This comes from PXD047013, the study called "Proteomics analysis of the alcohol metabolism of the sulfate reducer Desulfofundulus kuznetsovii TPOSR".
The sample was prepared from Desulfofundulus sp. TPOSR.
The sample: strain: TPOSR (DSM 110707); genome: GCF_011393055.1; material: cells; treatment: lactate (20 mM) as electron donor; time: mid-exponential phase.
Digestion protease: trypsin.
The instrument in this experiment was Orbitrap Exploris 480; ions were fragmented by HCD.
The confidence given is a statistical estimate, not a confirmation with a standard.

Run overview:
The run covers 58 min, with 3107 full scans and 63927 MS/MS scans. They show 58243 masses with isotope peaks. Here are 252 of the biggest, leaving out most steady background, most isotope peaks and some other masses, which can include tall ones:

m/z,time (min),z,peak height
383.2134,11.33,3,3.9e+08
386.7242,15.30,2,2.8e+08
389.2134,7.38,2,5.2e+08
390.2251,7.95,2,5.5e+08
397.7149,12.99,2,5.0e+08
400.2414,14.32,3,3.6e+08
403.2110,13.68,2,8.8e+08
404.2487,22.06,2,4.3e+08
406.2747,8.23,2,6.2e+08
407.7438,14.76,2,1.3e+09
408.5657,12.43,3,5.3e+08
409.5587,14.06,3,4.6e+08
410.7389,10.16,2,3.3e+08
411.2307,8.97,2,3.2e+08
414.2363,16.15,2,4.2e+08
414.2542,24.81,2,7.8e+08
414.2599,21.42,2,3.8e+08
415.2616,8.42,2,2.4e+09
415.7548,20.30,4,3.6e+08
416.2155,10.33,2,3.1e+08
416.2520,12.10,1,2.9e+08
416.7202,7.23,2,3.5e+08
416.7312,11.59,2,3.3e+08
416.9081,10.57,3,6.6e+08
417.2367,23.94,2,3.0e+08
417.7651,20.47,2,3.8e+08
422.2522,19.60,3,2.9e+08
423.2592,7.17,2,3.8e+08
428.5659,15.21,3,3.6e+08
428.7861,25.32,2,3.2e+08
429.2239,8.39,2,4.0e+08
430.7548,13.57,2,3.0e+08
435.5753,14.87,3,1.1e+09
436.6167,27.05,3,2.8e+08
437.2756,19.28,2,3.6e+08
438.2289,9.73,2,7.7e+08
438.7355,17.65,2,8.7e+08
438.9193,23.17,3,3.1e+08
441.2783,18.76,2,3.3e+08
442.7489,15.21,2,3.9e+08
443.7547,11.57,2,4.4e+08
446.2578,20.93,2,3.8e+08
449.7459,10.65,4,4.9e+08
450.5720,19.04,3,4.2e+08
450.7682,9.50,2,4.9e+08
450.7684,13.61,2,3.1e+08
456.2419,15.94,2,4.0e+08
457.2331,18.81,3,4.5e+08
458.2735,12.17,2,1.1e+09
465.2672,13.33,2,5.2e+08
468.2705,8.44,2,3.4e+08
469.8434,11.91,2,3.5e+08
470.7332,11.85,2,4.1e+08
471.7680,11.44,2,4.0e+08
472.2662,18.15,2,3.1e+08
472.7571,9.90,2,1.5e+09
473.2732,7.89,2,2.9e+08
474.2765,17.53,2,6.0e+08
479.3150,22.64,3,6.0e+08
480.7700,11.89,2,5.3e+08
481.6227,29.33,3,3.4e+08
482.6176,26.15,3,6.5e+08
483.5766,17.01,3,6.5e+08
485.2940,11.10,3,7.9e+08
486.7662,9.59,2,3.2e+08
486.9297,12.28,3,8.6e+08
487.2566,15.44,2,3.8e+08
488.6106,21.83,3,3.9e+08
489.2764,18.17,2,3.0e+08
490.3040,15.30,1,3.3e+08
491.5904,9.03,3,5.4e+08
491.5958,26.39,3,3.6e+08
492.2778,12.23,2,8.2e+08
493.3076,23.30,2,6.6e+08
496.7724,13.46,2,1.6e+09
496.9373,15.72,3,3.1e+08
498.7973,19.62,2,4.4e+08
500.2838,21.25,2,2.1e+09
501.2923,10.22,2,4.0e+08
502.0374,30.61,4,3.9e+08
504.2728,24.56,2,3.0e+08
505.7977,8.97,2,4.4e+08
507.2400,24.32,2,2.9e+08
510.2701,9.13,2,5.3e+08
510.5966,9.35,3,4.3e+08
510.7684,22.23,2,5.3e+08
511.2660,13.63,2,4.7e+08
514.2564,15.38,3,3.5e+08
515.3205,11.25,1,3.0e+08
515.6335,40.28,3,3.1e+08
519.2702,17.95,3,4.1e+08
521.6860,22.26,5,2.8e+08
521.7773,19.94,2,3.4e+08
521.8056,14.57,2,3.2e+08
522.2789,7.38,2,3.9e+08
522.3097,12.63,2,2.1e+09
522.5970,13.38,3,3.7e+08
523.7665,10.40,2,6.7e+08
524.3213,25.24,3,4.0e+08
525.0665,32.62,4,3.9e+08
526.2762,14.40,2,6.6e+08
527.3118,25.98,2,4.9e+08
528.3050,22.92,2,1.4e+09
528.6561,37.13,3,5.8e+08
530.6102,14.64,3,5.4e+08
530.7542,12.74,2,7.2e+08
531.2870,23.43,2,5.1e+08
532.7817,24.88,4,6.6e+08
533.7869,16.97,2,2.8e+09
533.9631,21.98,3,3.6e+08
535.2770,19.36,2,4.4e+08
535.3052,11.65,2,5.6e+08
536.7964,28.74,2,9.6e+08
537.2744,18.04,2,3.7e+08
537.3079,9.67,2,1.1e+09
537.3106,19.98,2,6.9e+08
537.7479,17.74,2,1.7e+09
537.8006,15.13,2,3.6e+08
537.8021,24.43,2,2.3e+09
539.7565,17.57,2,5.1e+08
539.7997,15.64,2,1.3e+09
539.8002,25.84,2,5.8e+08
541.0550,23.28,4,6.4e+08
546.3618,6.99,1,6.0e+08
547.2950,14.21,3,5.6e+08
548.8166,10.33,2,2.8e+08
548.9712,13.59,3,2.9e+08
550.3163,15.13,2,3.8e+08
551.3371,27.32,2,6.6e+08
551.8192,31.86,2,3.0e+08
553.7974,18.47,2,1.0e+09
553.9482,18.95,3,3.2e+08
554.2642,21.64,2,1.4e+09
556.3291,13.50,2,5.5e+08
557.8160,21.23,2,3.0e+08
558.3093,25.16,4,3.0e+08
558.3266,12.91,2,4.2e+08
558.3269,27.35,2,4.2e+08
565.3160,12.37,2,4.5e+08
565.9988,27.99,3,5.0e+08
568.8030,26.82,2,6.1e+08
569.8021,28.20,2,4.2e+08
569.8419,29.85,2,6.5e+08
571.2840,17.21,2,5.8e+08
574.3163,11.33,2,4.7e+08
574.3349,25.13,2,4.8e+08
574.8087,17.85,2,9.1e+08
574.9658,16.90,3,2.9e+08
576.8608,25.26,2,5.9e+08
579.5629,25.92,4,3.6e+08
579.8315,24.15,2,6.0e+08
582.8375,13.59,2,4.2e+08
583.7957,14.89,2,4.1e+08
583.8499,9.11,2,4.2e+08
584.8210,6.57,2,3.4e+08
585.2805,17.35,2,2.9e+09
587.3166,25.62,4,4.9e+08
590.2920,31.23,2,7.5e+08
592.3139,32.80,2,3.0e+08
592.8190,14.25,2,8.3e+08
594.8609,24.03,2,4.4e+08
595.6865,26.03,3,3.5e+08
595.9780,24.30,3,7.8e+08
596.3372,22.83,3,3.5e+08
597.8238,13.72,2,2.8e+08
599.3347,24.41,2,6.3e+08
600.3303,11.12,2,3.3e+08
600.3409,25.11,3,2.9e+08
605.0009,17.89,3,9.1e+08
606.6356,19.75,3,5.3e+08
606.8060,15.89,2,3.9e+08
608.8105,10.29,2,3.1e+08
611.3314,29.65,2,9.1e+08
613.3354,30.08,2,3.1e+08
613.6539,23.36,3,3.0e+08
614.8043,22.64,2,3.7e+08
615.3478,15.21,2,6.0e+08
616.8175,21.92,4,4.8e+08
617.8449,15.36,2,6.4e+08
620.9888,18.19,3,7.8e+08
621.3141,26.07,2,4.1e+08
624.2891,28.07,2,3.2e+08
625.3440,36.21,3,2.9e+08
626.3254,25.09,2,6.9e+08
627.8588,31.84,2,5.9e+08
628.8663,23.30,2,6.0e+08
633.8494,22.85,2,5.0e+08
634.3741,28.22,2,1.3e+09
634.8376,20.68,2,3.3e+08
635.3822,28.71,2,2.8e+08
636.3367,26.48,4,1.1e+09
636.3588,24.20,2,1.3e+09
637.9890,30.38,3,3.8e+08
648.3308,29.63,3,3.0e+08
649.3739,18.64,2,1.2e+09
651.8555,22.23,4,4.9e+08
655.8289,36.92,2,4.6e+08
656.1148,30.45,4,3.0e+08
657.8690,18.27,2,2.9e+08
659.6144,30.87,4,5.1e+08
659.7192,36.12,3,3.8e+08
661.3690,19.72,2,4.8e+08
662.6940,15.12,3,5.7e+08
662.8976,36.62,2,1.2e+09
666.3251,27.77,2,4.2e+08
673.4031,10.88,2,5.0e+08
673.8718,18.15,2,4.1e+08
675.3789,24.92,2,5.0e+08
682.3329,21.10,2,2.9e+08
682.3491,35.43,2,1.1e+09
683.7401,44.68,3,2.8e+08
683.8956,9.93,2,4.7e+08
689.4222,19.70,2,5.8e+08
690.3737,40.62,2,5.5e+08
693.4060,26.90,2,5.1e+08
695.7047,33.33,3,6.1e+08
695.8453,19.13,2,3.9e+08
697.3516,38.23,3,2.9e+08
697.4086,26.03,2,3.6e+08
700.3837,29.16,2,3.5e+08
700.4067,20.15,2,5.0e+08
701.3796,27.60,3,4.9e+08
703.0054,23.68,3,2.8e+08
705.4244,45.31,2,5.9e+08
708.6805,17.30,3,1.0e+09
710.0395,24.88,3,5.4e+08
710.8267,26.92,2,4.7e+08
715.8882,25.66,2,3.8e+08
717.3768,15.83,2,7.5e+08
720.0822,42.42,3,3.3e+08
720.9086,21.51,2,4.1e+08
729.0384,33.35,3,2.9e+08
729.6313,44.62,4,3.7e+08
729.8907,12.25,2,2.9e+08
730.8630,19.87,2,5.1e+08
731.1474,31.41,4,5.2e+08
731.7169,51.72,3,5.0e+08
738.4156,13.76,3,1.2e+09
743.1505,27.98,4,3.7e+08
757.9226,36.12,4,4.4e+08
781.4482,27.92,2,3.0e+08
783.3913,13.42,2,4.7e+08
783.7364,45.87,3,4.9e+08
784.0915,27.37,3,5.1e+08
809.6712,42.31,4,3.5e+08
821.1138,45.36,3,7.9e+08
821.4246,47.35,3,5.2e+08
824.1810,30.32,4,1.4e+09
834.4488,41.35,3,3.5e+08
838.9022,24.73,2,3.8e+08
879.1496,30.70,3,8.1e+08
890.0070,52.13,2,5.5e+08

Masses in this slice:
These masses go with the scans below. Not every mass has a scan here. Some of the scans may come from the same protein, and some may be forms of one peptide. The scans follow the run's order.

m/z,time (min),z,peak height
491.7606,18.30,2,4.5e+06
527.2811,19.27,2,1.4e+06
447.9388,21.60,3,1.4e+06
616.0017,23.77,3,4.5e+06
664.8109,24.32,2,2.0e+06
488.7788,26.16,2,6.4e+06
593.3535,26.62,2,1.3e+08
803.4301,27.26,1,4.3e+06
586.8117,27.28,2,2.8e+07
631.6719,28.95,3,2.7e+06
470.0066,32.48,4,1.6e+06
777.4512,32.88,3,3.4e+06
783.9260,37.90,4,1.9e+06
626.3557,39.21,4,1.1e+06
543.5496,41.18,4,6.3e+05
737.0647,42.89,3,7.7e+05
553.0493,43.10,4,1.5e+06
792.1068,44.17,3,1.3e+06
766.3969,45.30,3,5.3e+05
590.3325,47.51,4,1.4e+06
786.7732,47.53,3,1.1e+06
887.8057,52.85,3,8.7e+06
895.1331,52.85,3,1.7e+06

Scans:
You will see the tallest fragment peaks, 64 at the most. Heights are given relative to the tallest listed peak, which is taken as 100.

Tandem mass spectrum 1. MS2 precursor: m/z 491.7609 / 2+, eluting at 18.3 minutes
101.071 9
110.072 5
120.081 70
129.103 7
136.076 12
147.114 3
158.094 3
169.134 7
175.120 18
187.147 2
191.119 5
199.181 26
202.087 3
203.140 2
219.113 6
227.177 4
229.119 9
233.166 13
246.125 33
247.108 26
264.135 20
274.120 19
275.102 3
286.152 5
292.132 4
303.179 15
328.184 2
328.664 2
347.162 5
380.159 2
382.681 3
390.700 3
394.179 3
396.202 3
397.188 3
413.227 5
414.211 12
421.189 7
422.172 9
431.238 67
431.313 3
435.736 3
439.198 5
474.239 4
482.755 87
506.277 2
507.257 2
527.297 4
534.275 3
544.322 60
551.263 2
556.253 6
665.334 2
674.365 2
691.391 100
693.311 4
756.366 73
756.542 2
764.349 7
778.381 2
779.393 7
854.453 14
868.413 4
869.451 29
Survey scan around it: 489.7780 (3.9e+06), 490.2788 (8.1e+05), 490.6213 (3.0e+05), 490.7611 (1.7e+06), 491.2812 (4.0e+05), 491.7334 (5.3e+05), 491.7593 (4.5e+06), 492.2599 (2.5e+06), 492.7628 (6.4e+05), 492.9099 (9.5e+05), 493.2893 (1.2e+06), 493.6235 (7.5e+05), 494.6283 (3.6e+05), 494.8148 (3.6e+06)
Putative peptide: QYFIQQR (prob. 99%)
Protein: Ribose-phosphate pyrophosphokinase (prs, A0A1M6CUL5, Desulfofundulus thermosubterraneus)
Marked peaks:
y(1) 175.12
y(2) 303.18
y(3) 431.24
y(4) 544.32
y(5) 691.39
y(6) 854.45
b(2) 292.13
b(3) 439.20
y(1)-NH3 158.09
y(2)-NH3 286.15
y(3)-H2O 413.23
y(3)-NH3 414.21
y(4)-NH3 527.30
y(5)-NH3 674.37
b(2)-H2O 274.12
b(2)-NH3 275.10
b(3)-H2O 421.19
b(3)-NH3 422.17
b(4)-H2O 534.28
a(1) 101.07
a(2) 264.14
parent-H2O++ 482.76
Imm-F 120.08
Imm-Y 136.08

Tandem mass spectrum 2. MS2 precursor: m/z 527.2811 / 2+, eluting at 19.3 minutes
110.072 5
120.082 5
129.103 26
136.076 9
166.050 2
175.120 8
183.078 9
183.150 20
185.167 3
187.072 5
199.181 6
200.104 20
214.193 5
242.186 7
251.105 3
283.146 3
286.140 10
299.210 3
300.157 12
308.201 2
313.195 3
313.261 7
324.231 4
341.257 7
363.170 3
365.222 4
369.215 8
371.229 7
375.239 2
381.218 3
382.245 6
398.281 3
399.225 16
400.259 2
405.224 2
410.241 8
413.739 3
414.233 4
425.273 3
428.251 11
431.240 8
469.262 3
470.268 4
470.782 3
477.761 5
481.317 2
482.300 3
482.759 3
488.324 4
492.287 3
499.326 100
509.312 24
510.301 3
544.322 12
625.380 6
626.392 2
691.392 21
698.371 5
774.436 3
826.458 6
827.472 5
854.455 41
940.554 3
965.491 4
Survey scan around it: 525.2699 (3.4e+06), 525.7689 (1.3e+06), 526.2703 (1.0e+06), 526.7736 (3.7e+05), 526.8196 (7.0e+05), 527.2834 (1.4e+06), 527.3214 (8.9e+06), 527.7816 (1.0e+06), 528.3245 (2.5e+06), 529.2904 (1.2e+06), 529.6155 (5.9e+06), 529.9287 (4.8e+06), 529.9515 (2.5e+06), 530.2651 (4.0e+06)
Against scan 1, this peptide measures about 71.04 Da heavier. The peaks in common include scan 1's y(1), y(3), y(4), y(5) and y(6). Moved by the same mass: that scan's b(2) to 363.17 (b(3) here).
Putative peptide: AQYFIQQR (prob. 99%)
Protein: Ribose-phosphate pyrophosphokinase (prs, A0A1M6CUL5, Desulfofundulus thermosubterraneus)
Marked peaks:
y(1) 175.12
y(3) 431.24
y(4) 544.32
y(5) 691.39
y(6) 854.46
b(2) 200.10
b(3) 363.17
y(7)-NH3 965.49
b(2)-NH3 183.08
Imm-F 120.08
Imm-Y 136.08

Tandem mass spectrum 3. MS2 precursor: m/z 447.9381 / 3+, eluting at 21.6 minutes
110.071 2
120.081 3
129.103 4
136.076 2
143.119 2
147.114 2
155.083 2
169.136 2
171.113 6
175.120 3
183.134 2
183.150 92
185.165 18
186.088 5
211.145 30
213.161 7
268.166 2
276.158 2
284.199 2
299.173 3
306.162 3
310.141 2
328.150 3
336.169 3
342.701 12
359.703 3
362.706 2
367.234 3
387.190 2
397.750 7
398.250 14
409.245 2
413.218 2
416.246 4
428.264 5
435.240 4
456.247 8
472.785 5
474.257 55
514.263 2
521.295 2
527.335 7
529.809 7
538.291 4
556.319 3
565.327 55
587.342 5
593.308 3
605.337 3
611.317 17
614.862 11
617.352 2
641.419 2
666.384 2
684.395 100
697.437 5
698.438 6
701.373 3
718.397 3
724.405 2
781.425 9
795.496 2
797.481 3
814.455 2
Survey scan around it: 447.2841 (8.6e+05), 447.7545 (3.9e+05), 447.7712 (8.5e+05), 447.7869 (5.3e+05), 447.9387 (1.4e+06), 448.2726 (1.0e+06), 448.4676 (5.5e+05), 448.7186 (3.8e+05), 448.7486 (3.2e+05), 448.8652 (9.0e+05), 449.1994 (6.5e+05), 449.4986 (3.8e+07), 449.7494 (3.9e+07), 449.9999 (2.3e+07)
Putative peptide: LVANLITASGARR (prob. 50%); or LVANLLTASGARR (prob. 50%)
Leucine and isoleucine cannot be told apart here.
Protein: Ribose-phosphate pyrophosphokinase (prs, A0A1M6CUL5, Desulfofundulus thermosubterraneus)
Marked peaks for the first candidate:
y(1) 175.12
y(6) 617.35
y(7) 718.40
y(7)++ 359.70
y(8)++ 416.25
y(9)++ 472.79
y(10)++ 529.81
y(11)++ 565.33
y(12)++ 614.86
b(2) 213.16
b(3) 284.20
y(7)-NH3 701.37
y(8)-NH3 814.46
y(10)-NH3++ 521.30
y(11)-H2O++ 556.32
a(2) 185.17
ANL internal 299.17

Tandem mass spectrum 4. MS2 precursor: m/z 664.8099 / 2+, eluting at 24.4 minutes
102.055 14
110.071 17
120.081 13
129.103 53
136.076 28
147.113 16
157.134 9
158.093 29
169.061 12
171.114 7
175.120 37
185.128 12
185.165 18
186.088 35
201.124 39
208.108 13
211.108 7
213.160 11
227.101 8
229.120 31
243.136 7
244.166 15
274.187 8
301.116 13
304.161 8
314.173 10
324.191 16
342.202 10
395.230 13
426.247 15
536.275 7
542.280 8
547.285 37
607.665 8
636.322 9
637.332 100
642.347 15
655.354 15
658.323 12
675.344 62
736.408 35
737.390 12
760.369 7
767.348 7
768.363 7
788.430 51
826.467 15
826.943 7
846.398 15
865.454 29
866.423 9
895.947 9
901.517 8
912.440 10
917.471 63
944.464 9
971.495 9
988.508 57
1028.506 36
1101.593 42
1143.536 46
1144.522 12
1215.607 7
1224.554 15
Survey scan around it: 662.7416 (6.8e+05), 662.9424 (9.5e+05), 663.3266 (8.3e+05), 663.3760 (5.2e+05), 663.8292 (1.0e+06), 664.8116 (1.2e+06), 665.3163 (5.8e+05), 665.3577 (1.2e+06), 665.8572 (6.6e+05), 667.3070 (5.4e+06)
Putative peptide: NADYEVGLYER (prob. 99%)
Protein: N-acetylmuramoyl-L-alanine amidase (SAMN02745219_02472, A0A1M6J073, Desulfofundulus thermosubterraneus)
Marked peaks:
y(1) 175.12
y(2) 304.16
y(5) 637.33
y(6) 736.41
y(7) 865.45
y(8) 1028.51
y(9) 1143.54
b(2) 186.09
b(3) 301.12
b(2)-NH3 169.06
a(2) 158.09
Imm-E 102.06
Imm-Y 136.08
Likely co-fragmented peptide: EVLAEIQGSEVR, 2+, precursor 665.36. Ions: b(2) 229.12, y(2) 274.19, b(3) 342.20, b(5) 542.28, y(5) 547.29, y(6) 675.34, y(7) 788.43, y(8) 917.47, y(9) 988.51, y(10) 1101.59

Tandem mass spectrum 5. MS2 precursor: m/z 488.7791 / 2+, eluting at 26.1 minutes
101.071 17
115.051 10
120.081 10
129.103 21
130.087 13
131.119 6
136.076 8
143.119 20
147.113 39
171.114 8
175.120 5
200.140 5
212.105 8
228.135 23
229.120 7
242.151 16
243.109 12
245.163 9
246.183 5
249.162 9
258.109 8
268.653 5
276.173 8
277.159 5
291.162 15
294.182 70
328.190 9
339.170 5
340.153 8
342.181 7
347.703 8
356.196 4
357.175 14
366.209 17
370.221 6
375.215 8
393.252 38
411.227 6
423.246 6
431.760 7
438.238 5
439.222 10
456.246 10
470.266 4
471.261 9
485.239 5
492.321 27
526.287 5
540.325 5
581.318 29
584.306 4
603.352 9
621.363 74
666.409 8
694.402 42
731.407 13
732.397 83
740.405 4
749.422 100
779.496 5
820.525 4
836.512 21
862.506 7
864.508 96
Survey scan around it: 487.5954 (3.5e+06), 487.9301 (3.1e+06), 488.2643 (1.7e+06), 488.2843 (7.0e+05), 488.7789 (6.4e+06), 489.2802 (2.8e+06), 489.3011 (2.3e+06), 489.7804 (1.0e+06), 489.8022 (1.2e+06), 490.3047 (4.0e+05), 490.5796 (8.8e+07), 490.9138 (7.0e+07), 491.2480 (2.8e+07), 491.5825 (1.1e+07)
Putative peptide: GGIQEVVFK (prob. 99%)
Protein: N-acetylmuramoyl-L-alanine amidase (SAMN02745219_02472, A0A1M6J073, Desulfofundulus thermosubterraneus)
Marked peaks:
y(1) 147.11
y(2) 294.18
y(3) 393.25
y(4) 492.32
y(5) 621.36
y(6) 749.42
y(6)++ 375.22
y(7) 862.51
y(7)++ 431.76
b(2) 115.05
b(3) 228.14
b(4) 356.20
b(5) 485.24
b(6) 584.31
y(1)-H2O 129.10
y(1)-NH3 130.09
y(2)-H2O 276.17
y(2)-NH3 277.16
y(5)-H2O 603.35
y(6)-H2O 731.41
y(6)-NH3 732.40
y(6)-H2O++ 366.21
y(7)-NH3++ 423.25
b(4)-NH3 339.17
a(3) 200.14
GI-CO internal 143.12
GI internal 171.11
EV internal 229.12
IQ internal 242.15
QE internal 258.11
EVV internal 328.19
QEVV internal 456.25
IQEV internal 470.27
Imm-Q 101.07
Imm-F 120.08

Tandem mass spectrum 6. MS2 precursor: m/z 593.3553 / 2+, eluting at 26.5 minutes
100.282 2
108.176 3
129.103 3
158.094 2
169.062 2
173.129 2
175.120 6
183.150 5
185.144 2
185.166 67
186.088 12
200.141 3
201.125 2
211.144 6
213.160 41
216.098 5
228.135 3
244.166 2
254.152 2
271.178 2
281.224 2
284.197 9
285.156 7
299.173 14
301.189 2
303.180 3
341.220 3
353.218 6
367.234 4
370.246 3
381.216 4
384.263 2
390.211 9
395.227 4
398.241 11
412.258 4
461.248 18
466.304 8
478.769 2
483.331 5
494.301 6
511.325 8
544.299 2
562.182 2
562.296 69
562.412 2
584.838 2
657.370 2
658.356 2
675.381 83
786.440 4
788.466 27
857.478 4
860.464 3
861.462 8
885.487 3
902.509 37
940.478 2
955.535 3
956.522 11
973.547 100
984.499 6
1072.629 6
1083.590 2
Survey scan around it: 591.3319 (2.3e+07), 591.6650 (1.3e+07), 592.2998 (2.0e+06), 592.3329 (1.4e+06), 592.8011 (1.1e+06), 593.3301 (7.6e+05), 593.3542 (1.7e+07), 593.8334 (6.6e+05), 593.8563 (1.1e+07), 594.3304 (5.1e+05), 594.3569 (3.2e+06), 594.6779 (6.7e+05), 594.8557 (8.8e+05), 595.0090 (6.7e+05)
Putative peptide: LVANLITASGAR (prob. 50%); or LVANLLTASGAR (prob. 50%)
Leucine and isoleucine cannot be told apart here.
Protein: Ribose-phosphate pyrophosphokinase (prs, A0A1M6CUL5, Desulfofundulus thermosubterraneus)
Marked peaks for the first candidate:
y(1) 175.12
y(3) 303.18
y(4) 390.21
y(5) 461.25
y(6) 562.30
y(7) 675.38
y(8) 788.47
y(9) 902.51
y(10) 973.55
b(2) 213.16
b(3) 284.20
b(4) 398.24
b(5) 511.33
y(1)-NH3 158.09
y(7)-H2O 657.37
y(7)-NH3 658.36
y(9)-NH3 885.49
y(10)-H2O 955.54
y(10)-NH3 956.52
b(4)-NH3 381.22
b(5)-NH3 494.30
a(2) 185.17
a(4) 370.25
a(5) 483.33
parent-NH3++ 584.84
AN internal 186.09
NL-CO internal 200.14
ASG internal 216.10
NL internal 228.14
VAN internal 285.16
ANL internal 299.17
NLI internal 341.22
ANLI internal 412.26

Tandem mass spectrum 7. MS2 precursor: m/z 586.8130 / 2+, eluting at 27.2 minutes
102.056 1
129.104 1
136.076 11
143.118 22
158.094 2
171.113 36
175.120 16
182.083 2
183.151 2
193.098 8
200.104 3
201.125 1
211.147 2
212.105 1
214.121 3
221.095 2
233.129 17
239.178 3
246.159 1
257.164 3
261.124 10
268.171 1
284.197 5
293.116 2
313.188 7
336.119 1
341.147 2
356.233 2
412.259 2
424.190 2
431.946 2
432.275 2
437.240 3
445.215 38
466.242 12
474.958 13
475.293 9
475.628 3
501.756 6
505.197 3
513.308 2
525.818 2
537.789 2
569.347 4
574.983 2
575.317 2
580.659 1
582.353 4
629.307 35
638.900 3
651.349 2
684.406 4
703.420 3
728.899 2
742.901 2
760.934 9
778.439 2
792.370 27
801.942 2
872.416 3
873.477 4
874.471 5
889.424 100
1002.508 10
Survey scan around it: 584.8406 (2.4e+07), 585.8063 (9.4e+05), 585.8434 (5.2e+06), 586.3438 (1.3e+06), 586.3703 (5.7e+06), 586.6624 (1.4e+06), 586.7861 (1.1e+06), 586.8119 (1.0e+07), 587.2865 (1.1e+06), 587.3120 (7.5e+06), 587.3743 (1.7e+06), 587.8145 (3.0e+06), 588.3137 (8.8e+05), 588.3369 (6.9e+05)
Putative peptide: AVLPYYGYAR (prob. 99%)
Protein: Ribose-phosphate pyrophosphokinase (prs, A0A1M6CUL5, Desulfofundulus thermosubterraneus)
Marked peaks:
y(1) 175.12
y(2) 246.16
y(4) 466.24
y(5) 629.31
y(6) 792.37
y(7) 889.42
y(7)++ 445.22
y(8) 1002.51
y(8)++ 501.76
b(2) 171.11
b(3) 284.20
y(1)-NH3 158.09
a(2) 143.12
PY-CO internal 233.13
PY internal 261.12
PYY internal 424.19
Imm-Y 136.08

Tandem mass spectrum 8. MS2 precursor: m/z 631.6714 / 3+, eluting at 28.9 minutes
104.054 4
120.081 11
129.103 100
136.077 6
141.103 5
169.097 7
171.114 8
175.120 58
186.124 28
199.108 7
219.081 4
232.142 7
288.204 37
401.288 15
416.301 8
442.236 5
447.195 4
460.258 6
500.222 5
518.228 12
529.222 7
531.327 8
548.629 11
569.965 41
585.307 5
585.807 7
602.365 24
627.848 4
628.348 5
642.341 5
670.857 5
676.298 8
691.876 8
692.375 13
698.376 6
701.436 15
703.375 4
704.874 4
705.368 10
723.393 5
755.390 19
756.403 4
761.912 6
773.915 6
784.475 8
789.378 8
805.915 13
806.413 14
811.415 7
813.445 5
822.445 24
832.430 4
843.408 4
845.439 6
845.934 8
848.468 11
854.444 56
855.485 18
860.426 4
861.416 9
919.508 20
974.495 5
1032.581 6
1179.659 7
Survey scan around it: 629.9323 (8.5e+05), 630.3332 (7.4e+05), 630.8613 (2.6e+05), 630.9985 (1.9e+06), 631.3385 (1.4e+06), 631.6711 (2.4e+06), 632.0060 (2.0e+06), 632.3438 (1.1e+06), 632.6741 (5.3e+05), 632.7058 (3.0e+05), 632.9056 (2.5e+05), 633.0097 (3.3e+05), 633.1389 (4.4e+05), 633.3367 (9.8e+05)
Putative peptide: GKPTNSEFIAM[Oxidation]VADKLR (prob. 99%)
Protein: Stage 0 sporulation protein A homolog (SAMN02745219_02223, A0A1M6I6U1, Desulfofundulus thermosubterraneus)
Marked peaks:
y(1) 175.12
y(2) 288.20
y(3) 416.30
y(4) 531.33
y(5) 602.37
y(6) 701.44
y(7) 848.47
y(8) 919.51
y(8)++ 460.26
y(9) 1032.58
y(10) 1179.66
y(12)++ 698.38
y(13)++ 755.39
y(14)++ 805.92
y(15)++ 854.44
y(15)+++ 569.97
b(2) 186.12
b(6) 585.31
b(8) 861.42
b(9) 974.50
y(7)-CH4SO 784.48
y(13)-CH4SO++ 723.39
y(14)-CH4SO++ 773.92
y(15)-CH4SO++ 822.45
y(15)-H2O++ 845.44
y(15)-NH3++ 845.93
b(2)-NH3 169.10
b(8)-H2O 843.41
VA internal 171.11
PT internal 199.11
AM[Oxidation] internal 219.08
PTNSEF internal 676.30
Imm-M 104.05
Imm-F 120.08
y(14)++ 13C 806.41

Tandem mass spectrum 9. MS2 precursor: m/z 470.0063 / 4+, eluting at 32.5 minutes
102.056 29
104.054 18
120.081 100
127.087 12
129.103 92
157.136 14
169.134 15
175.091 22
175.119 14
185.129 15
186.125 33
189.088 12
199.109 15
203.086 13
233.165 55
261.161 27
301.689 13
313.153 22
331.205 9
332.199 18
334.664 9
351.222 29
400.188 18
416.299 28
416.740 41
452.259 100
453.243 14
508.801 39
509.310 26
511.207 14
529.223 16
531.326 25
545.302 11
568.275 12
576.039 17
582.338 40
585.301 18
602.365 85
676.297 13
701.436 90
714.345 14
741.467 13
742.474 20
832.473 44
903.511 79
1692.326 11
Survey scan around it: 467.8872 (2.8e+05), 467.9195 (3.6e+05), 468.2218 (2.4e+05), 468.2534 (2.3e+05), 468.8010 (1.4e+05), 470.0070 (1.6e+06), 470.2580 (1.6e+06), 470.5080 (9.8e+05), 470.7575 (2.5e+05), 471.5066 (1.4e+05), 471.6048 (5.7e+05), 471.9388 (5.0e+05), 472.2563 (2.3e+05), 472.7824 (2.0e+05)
Relative to scan 8, the neutral mass is about 16.00 Da lighter. The peaks in common include scan 8's b(2), b(6), y(1), y(3), y(4), y(5) and y(6). Moved by the same mass, divided by the ion's charge: scan 8's y(7) to 832.47, y(8) to 903.51, y(8)++ to 452.26.
Putative peptide: GKPTNSEFIAMVADKLR (prob. 98%)
Protein: Stage 0 sporulation protein A homolog (SAMN02745219_02223, A0A1M6I6U1, Desulfofundulus thermosubterraneus)
Marked peaks:
y(1) 175.12
y(3) 416.30
y(4) 531.33
y(5) 602.37
y(5)++ 301.69
y(6) 701.44
y(6)++ 351.22
y(7) 832.47
y(7)++ 416.74
y(8) 903.51
y(8)++ 452.26
y(9)++ 508.80
y(10)++ 582.34
b(2) 186.13
b(6) 585.30
b(7) 714.35
b(6)-NH3 568.28
IA-CO internal 157.14
AM-CO internal 175.09
IA internal 185.13
PT internal 199.11
AM internal 203.09
FI-CO internal 233.17
FI internal 261.16
PTN internal 313.15
FIA internal 332.20
PTNSE internal 529.22
PTNSEF internal 676.30
Imm-E 102.06
Imm-M 104.05
Imm-F 120.08

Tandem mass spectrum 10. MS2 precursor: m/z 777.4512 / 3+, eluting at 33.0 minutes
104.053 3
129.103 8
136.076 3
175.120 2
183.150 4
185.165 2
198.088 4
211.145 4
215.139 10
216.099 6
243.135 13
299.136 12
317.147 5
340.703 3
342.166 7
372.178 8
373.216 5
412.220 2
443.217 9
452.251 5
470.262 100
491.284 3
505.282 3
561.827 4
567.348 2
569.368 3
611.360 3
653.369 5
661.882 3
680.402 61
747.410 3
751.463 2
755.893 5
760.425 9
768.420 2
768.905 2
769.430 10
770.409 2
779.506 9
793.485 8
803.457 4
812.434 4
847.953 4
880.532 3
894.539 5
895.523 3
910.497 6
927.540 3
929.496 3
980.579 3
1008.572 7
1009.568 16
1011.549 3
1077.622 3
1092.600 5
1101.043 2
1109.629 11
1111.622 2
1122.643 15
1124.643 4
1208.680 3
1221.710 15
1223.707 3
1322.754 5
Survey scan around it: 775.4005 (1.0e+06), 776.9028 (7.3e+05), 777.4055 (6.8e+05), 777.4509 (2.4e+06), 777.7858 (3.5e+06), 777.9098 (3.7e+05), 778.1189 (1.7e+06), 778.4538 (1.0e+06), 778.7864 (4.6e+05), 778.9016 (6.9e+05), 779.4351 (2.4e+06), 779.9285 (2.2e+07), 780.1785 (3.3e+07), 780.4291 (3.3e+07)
Putative peptide: LQ[Deamidated]EAPIKEVLVTNTIPIPPEK (prob. 98%)
Protein: Ribose-phosphate pyrophosphokinase (prs, A0A1M6CUL5, Desulfofundulus thermosubterraneus)
Marked peaks:
y(4) 470.26
y(6) 680.40
y(6)++ 340.70
y(7) 793.49
y(8) 894.54
y(9) 1008.57
y(10) 1109.63
y(11) 1208.68
b(2) 243.14
b(3) 372.18
b(4) 443.22
b(8) 910.50
b(9) 1009.57
b(9)++ 505.28
b(10) 1122.64
b(10)++ 561.83
b(11) 1221.71
b(11)++ 611.36
b(12) 1322.75
b(12)++ 661.88
b(14)++ 769.43
b(20)++ 1092.60
y(1)-H2O 129.10
y(4)-H2O 452.25
b(12)-NH3++ 653.37
b(14)-H2O++ 760.43
a(2) 215.14
PI-CO internal 183.15
TN-H2O internal 198.09
PI internal 211.15
TN internal 216.10
TNT-H2O internal 299.14
TNT internal 317.15
PIKEV internal 567.35

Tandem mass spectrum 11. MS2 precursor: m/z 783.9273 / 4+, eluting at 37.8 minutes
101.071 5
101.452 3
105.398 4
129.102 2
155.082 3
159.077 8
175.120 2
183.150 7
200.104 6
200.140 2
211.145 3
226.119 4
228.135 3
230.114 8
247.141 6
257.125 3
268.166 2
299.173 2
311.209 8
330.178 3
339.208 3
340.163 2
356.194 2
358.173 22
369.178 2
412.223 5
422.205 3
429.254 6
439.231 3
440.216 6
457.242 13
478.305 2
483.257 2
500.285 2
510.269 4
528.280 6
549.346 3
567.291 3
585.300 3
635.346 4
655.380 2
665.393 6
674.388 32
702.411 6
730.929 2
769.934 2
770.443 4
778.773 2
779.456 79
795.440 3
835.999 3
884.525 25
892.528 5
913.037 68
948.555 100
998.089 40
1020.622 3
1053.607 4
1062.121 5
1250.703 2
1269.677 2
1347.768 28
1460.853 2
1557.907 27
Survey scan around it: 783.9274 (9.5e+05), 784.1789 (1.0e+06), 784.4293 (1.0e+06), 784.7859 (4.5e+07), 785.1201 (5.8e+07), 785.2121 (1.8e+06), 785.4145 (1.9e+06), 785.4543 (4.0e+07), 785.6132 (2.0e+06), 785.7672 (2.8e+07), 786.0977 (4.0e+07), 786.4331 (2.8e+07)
Putative peptide: not identified

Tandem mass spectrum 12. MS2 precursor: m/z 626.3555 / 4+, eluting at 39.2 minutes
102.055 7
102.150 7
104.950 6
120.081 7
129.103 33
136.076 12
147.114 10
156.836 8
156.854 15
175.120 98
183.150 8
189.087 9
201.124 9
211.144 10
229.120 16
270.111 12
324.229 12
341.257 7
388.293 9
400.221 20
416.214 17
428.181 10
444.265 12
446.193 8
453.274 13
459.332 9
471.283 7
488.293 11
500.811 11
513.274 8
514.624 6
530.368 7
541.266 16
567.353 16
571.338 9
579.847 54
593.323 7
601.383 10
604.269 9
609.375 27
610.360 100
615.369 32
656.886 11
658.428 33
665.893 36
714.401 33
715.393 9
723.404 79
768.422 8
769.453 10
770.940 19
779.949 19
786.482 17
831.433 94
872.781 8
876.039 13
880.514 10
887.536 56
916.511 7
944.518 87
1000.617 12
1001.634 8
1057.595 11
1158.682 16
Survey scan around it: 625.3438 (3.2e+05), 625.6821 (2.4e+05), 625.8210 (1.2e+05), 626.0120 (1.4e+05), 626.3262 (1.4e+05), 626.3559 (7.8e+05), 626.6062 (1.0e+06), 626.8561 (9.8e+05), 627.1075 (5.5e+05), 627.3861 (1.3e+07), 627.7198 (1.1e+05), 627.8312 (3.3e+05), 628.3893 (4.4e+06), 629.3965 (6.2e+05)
Putative peptide: KVIM[Oxidation]IDDIIDTAGTITQGAAALKK (prob. 99%)
Protein: Ribose-phosphate pyrophosphokinase (prs, A0A1M6CUL5, Desulfofundulus thermosubterraneus)
Marked peaks:
y(1) 147.11
y(3) 388.29
y(4) 459.33
y(5) 530.37
y(7) 658.43
y(8) 786.48
y(9) 887.54
y(9)++ 444.27
y(10) 1000.62
y(10)++ 500.81
y(12) 1158.68
y(12)++ 579.85
y(13)++ 615.37
y(14)++ 665.89
y(15)++ 723.40
y(16)++ 779.95
b(3) 341.26
b(4) 488.29
b(5) 601.38
b(7) 831.43
b(7)++ 416.21
b(8) 944.52
b(9) 1057.60
y(1)-H2O 129.10
y(8)-NH3 769.45
y(12)-NH3++ 571.34
y(14)-H2O++ 656.89
y(15)-H2O++ 714.40
y(16)-H2O++ 770.94
b(2)-NH3 211.14
b(3)-NH3 324.23
b(8)-CH4SO 880.51
ID-CO internal 201.12
ID internal 229.12
ITQG internal 400.22

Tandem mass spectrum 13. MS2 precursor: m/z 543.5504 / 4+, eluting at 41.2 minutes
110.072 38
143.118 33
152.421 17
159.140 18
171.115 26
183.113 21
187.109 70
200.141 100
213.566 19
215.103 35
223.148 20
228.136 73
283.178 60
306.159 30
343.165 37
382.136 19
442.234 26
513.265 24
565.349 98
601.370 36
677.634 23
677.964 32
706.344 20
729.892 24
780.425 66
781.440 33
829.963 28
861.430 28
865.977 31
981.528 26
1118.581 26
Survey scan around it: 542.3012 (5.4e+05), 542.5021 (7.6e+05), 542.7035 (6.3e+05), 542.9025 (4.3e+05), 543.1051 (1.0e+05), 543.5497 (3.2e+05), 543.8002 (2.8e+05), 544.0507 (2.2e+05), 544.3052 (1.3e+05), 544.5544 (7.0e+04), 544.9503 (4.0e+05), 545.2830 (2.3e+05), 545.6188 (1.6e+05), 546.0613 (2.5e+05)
Putative peptide: NLDVAVTNIIHEMGVPAHIK (prob. 90%)
Protein: Stage 0 sporulation protein A homolog (SAMN02745219_02223, A0A1M6I6U1, Desulfofundulus thermosubterraneus)
Marked peaks:
y(5) 565.35
y(5)++ 283.18
y(9) 981.53
y(10) 1118.58
y(13)++ 729.89
y(14)++ 780.43
y(15)++ 829.96
b(2) 228.14
b(3) 343.17
b(4) 442.23
b(5) 513.27
a(2) 200.14
VA-CO internal 143.12
VA internal 171.12
DV-CO internal 187.11
DV internal 215.10
PAH internal 306.16
Imm-H 110.07

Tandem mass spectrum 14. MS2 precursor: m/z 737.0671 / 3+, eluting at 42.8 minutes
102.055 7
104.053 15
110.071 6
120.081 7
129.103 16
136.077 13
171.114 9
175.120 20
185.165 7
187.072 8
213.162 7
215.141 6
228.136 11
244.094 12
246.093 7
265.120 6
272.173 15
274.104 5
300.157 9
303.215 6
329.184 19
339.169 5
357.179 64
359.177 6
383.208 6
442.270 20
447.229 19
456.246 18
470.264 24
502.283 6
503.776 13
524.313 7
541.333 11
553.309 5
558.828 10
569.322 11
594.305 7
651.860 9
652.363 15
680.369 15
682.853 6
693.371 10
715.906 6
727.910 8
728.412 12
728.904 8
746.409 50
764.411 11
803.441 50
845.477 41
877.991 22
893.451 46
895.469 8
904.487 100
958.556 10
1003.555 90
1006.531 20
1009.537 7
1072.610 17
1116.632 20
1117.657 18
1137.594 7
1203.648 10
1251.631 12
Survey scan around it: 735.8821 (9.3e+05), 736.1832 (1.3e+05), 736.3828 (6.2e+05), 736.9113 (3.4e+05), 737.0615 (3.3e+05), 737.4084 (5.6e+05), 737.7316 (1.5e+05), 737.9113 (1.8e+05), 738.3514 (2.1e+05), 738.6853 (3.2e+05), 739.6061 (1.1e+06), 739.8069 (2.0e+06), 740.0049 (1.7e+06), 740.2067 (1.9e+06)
Putative peptide: RPEPNVAEIMNIVGDIEGKK (prob. 90%)
Protein: Ribose-phosphate pyrophosphokinase (prs, A0A1M6CUL5, Desulfofundulus thermosubterraneus)
Marked peaks:
y(7) 746.41
y(8) 845.48
y(9) 958.56
y(10) 1072.61
y(11) 1203.65
b(3) 383.21
b(5) 594.31
b(6) 693.37
b(7) 764.41
b(8) 893.45
b(8)++ 447.23
b(9) 1006.53
b(9)++ 503.78
b(10) 1137.59
b(11) 1251.63
b(12)++ 682.85
y(1)-H2O 129.10
y(7)-H2O 728.41
VAE internal 300.16
IMN internal 359.18
Imm-E 102.06
Imm-M 104.05

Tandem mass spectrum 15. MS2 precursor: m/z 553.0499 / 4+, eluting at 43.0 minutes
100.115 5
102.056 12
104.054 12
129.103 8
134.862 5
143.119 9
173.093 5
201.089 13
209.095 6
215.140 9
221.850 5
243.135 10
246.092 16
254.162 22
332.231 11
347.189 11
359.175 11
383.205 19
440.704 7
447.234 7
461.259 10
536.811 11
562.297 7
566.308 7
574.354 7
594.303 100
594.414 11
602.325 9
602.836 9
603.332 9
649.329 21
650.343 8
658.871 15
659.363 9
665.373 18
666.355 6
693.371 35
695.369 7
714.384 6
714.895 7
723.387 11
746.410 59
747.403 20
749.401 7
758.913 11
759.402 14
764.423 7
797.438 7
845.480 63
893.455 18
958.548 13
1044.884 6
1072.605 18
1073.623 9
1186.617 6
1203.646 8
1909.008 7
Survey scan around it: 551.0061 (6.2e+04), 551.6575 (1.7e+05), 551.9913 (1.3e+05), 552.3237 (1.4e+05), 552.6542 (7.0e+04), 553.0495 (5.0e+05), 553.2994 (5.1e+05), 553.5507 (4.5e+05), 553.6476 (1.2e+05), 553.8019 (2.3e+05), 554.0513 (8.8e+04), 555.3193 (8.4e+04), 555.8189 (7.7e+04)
The same neutral mass as scan 14, at another charge and at about the same time. The peaks in common include scan 14's b(6), b(8), b(8)++, y(7), y(8), y(9), y(10) and y(11).
Putative peptide: RPEPNVAEIMNIVGDIEGKK (prob. 99%)
Protein: Ribose-phosphate pyrophosphokinase (prs, A0A1M6CUL5, Desulfofundulus thermosubterraneus)
Marked peaks:
y(3) 332.23
y(5) 574.35
y(7) 746.41
y(8) 845.48
y(9) 958.55
y(10) 1072.61
y(10)++ 536.81
y(11) 1203.65
y(11)++ 602.33
y(12)++ 658.87
y(13)++ 723.39
y(14)++ 758.91
b(2) 254.16
b(3) 383.21
b(5) 594.30
b(6) 693.37
b(6)++ 347.19
b(8) 893.46
b(8)++ 447.23
y(1)-H2O 129.10
y(11)-NH3 1186.62
y(13)-H2O++ 714.38
a(5) 566.31
a(6) 665.37
AE-CO internal 173.09
AE internal 201.09
EI-CO internal 215.14
EI internal 243.14
MN internal 246.09
IMN internal 359.18
Imm-E 102.06
Imm-M 104.05

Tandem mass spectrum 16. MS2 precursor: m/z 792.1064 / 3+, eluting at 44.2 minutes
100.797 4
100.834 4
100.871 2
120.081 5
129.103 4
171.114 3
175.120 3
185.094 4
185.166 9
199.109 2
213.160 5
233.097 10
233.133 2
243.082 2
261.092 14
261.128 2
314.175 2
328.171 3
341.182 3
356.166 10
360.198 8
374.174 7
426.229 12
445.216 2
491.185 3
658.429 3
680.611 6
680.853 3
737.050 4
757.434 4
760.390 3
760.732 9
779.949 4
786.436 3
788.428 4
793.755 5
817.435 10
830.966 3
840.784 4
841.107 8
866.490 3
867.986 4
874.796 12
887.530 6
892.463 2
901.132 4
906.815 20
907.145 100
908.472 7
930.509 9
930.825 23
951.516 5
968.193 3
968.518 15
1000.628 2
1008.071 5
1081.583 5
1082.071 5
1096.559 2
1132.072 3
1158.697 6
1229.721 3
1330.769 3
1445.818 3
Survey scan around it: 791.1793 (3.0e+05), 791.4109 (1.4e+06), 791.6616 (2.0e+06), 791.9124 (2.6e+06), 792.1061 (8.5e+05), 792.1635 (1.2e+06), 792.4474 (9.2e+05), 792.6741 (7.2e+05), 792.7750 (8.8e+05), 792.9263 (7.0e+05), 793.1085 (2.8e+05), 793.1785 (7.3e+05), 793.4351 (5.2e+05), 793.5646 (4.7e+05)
Compared with scan 12, this peptide measures about 128.10 Da lighter. Shared peaks include scan 12's y(7), y(9), y(10), y(12) and y(16)++. Shifted by that mass: that scan's b(3) to 213.16 (b(2) here), b(4) to 360.20 (b(3) here).
Putative peptide: VIM[Oxidation]IDDIIDTAGTITQGAAALKK (prob. 99%)
Protein: Ribose-phosphate pyrophosphokinase (prs, A0A1M6CUL5, Desulfofundulus thermosubterraneus)
Marked peaks:
y(7) 658.43
y(9) 887.53
y(10) 1000.63
y(12) 1158.70
y(13) 1229.72
y(14) 1330.77
y(15) 1445.82
y(16)++ 779.95
y(19)++ 951.52
y(20)++ 1008.07
y(21)++ 1081.58
b(2) 213.16
b(3) 360.20
y(1)-H2O 129.10
a(2) 185.17
parent-NH3+++ 786.44

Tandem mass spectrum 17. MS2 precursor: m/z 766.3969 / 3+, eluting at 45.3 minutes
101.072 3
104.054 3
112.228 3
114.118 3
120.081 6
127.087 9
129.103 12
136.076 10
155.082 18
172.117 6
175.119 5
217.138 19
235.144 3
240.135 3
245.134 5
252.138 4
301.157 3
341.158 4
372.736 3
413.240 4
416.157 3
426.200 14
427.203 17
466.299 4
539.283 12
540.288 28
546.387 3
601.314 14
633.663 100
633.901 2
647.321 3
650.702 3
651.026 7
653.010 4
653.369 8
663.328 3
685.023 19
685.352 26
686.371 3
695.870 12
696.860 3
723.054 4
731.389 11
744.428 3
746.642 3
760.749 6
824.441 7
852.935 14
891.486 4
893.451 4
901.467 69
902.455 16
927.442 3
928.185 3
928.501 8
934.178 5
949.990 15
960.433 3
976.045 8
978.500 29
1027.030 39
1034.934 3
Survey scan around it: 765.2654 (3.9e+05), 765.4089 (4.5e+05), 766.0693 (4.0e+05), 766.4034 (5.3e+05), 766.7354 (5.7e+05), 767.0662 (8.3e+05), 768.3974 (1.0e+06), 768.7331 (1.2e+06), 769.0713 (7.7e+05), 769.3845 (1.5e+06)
Putative peptide: MLPGPPGWAPWFSEISVGGRR (prob. 90%)
Protein: Ribose-phosphate pyrophosphokinase (prs, A0A1M6CUL5, Desulfofundulus thermosubterraneus)
Marked peaks:
y(1) 175.12
y(12)++ 695.87
y(13)++ 731.39
y(15)++ 852.94
y(16)++ 901.47
y(17)++ 949.99
y(18)++ 978.50
y(19)++ 1027.03
y(19)+++ 685.02
b(2) 245.13
a(2) 217.14
PGP internal 252.14
Imm-M 104.05
Imm-F 120.08
y(19)+++ 13C 685.35

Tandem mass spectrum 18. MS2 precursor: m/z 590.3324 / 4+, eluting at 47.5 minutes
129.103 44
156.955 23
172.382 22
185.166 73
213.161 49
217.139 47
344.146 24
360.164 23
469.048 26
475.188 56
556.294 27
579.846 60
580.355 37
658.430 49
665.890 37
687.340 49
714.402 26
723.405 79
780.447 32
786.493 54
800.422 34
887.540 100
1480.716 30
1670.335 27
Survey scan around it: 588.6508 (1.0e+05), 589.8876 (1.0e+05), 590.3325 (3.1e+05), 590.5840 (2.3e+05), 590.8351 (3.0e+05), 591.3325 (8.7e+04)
Relative to scan 16, the neutral mass is about 16.00 Da lighter. Shared peaks include that scan's b(2), y(7) and y(9).
Putative peptide: VIMIDDIIDTAGTITQGAAALKK (prob. 90%)
Protein: Ribose-phosphate pyrophosphokinase (prs, A0A1M6CUL5, Desulfofundulus thermosubterraneus)
Marked peaks:
y(7) 658.43
y(8) 786.49
y(9) 887.54
y(12)++ 579.85
y(14)++ 665.89
y(15)++ 723.41
b(2) 213.16
b(6) 687.34
b(7) 800.42
y(1)-H2O 129.10
y(15)-H2O++ 714.40
a(2) 185.17
IDD internal 344.15
MIDD internal 475.19

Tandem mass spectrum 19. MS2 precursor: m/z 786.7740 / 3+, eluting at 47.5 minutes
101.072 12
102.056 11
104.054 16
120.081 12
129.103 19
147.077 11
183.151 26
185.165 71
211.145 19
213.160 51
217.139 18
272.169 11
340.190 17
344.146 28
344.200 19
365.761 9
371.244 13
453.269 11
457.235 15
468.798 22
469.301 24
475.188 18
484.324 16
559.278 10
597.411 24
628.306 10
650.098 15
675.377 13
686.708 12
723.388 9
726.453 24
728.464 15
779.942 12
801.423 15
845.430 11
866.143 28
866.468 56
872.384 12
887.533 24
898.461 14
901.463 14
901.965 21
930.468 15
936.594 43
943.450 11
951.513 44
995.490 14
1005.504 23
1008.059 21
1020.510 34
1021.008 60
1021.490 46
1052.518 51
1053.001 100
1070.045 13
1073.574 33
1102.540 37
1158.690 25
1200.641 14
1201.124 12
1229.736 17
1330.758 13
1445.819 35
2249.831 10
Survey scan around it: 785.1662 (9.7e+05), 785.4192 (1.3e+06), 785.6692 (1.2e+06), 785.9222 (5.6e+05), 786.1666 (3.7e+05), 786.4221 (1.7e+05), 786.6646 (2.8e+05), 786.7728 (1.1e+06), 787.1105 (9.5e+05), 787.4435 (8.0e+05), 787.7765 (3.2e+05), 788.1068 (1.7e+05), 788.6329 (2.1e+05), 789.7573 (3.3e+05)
Same neutral mass as scan 18, in a different charge state and at about the same time. Recurring here: scan 18's b(2), y(9) and y(15)++.
Putative peptide: VIMIDDIIDTAGTITQGAAALKK (prob. 90%)
Protein: Ribose-phosphate pyrophosphokinase (prs, A0A1M6CUL5, Desulfofundulus thermosubterraneus)
Marked peaks:
y(9) 887.53
y(12) 1158.69
y(13) 1229.74
y(14) 1330.76
y(15) 1445.82
y(15)++ 723.39
y(16)++ 779.94
y(19)++ 951.51
y(20)++ 1008.06
y(21)++ 1073.57
b(2) 213.16
b(3) 344.20
b(11) 1200.64
y(1)-H2O 129.10
a(2) 185.17
IDD internal 344.15
MIDD internal 475.19
Imm-Q 101.07
Imm-M 104.05

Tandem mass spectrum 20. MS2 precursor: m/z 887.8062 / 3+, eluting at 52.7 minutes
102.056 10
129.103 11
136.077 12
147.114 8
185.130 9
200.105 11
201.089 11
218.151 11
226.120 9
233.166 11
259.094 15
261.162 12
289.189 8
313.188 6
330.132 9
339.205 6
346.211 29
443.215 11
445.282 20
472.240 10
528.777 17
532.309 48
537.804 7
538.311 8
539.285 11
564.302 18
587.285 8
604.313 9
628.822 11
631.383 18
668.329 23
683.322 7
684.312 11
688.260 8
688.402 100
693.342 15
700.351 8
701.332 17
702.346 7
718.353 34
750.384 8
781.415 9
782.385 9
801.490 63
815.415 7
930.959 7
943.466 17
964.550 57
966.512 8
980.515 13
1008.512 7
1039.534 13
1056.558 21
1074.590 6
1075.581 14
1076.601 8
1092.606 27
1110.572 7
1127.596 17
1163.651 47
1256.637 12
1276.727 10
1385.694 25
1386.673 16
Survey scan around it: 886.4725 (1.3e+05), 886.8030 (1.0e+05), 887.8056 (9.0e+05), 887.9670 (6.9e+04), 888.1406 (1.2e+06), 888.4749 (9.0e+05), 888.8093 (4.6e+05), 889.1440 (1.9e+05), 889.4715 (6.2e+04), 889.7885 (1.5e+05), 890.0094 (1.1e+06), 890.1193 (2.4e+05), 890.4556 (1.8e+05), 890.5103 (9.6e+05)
Putative peptide: IFTGNANPQLAEEIAQYLGVSVGAAK (prob. 99%)
Protein: Ribose-phosphate pyrophosphokinase (prs, A0A1M6CUL5, Desulfofundulus thermosubterraneus)
Marked peaks:
y(1) 147.11
y(2) 218.15
y(3) 289.19
y(4) 346.21
y(5) 445.28
y(6) 532.31
y(7) 631.38
y(8) 688.40
y(9) 801.49
y(10) 964.55
y(11) 1092.61
y(12) 1163.65
y(13) 1276.73
b(2) 261.16
b(6) 604.31
b(7) 718.35
b(8) 815.42
b(9) 943.47
b(10) 1056.56
b(11) 1127.60
b(12) 1256.64
b(13) 1385.69
y(1)-H2O 129.10
y(11)-H2O 1074.59
y(11)-NH3 1075.58
y(11)-H2O++ 537.80
b(6)-NH3 587.29
b(7)-H2O 700.35
b(7)-NH3 701.33
b(10)-NH3 1039.53
b(11)-NH3 1110.57
a(2) 233.17
LA internal 185.13
AQ internal 200.11
AE internal 201.09
PQ internal 226.12
EE internal 259.09
QLA internal 313.19
AEE internal 330.13
PQL internal 339.21
LAEE internal 443.22
PQLAE internal 539.29
PQLAEE internal 668.33
Imm-E 102.06
Imm-Y 136.08

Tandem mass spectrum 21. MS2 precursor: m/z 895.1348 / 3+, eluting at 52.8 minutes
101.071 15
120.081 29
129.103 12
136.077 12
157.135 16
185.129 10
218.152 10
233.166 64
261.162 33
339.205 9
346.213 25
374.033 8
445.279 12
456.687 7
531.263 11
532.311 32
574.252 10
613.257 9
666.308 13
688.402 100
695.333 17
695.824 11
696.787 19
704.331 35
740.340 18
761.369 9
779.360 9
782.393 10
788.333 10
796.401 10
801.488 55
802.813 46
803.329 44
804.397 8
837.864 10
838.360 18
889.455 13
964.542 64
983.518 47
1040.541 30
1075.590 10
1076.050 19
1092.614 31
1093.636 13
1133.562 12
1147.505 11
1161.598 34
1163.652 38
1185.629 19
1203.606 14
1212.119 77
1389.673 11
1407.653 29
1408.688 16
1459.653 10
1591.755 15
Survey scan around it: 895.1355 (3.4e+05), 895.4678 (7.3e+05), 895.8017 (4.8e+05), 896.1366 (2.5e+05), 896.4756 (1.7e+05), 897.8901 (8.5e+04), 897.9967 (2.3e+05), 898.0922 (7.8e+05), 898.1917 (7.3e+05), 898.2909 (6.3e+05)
Against scan 20, this peptide measures about 21.99 Da heavier. Shared peaks include scan 20's y(4), y(5), y(6), y(8), y(9), y(10), y(11) and y(12). Shifted by that mass: scan 20's b(13) to 1407.65.
Putative peptide: IFTGNANPQLAEEIAQYLGVSVGAAK, carrying a sodium ion in place of a proton (+21.982 Da) at an undetermined site (prob. 90%)
Protein: Ribose-phosphate pyrophosphokinase (prs, A0A1M6CUL5, Desulfofundulus thermosubterraneus)
Marked peaks:
y(2) 218.15
y(4) 346.21
y(5) 445.28
y(6) 532.31
y(8) 688.40
y(9) 801.49
y(10) 964.54
y(11) 1092.61
y(12) 1163.65
y(19)++ 983.52
y(20)++ 1040.54
y(21)++ 1076.05
y(23)++ 1161.60
y(24)++ 1212.12
b(2) 261.16
b(13) 1407.65
b(15) 1591.76
y(1)-H2O 129.10
y(11)-NH3 1075.59
y(24)-NH3++ 1203.61
a(2) 233.17
parent-NH3+++ 889.46
LA-CO internal 157.14
LA internal 185.13
PQL internal 339.21
Imm-Q 101.07
Imm-F 120.08
Imm-Y 136.08

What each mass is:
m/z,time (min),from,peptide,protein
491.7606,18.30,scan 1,QYFIQQR,prs
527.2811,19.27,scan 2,AQYFIQQR,prs
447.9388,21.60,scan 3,LVANLITASGARR (I or L uncertain),prs
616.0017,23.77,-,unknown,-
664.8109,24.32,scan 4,NADYEVGLYER,N-acetylmuramoyl-L-alanine amidase (A0A1M6J073)
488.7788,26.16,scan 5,GGIQEVVFK,N-acetylmuramoyl-L-alanine amidase (A0A1M6J073)
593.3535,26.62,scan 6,LVANLITASGAR (I or L uncertain),prs
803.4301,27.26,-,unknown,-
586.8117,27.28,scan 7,AVLPYYGYAR,prs
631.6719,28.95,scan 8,GKPTNSEFIAM[Oxidation]VADKLR,Stage 0 sporulation protein A homolog (A0A1M6I6U1)
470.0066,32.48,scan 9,GKPTNSEFIAMVADKLR,Stage 0 sporulation protein A homolog (A0A1M6I6U1)
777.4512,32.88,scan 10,LQ[Deamidated]EAPIKEVLVTNTIPIPPEK,prs
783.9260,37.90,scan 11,unknown,-
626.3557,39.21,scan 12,KVIM[Oxidation]IDDIIDTAGTITQGAAALKK,prs
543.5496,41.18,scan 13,NLDVAVTNIIHEMGVPAHIK,Stage 0 sporulation protein A homolog (A0A1M6I6U1)
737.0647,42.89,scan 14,RPEPNVAEIMNIVGDIEGKK,prs
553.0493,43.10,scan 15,RPEPNVAEIMNIVGDIEGKK,prs
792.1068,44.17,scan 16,VIM[Oxidation]IDDIIDTAGTITQGAAALKK,prs
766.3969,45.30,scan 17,MLPGPPGWAPWFSEISVGGRR,prs
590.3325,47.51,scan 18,VIMIDDIIDTAGTITQGAAALKK,prs
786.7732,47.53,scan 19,VIMIDDIIDTAGTITQGAAALKK,prs
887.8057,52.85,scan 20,IFTGNANPQLAEEIAQYLGVSVGAAK,prs
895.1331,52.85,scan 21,IFTGNANPQLAEEIAQYLGVSVGAAK with a sodium ion in place of a proton (+21.982 Da) (unlocalised),prs

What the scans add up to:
- Scans 1, 2, 3, 6, 7, 10, 12, 14, 15, 16, 17, 18, 19, 20 and 21: 11 peptides of Ribose-phosphate pyrophosphokinase (prs, A0A1M6CUL5, Desulfofundulus thermosubterraneus). These scans cover residues 1-21, 30-55, 111-120, 135-147, 176-183, 218-260 and 283-303 of its 335 residues.
- Scans 4 and 5: 2 peptides of N-acetylmuramoyl-L-alanine amidase (SAMN02745219_02472, A0A1M6J073, Desulfofundulus thermosubterraneus). These scans cover residues 34-42 and 465-475 of its 602 residues.
- Scans 8, 9 and 13: 2 peptides of Stage 0 sporulation protein A homolog (SAMN02745219_02223, A0A1M6I6U1, Desulfofundulus thermosubterraneus). These scans cover residues 139-158 and 232-248 of its 254 residues.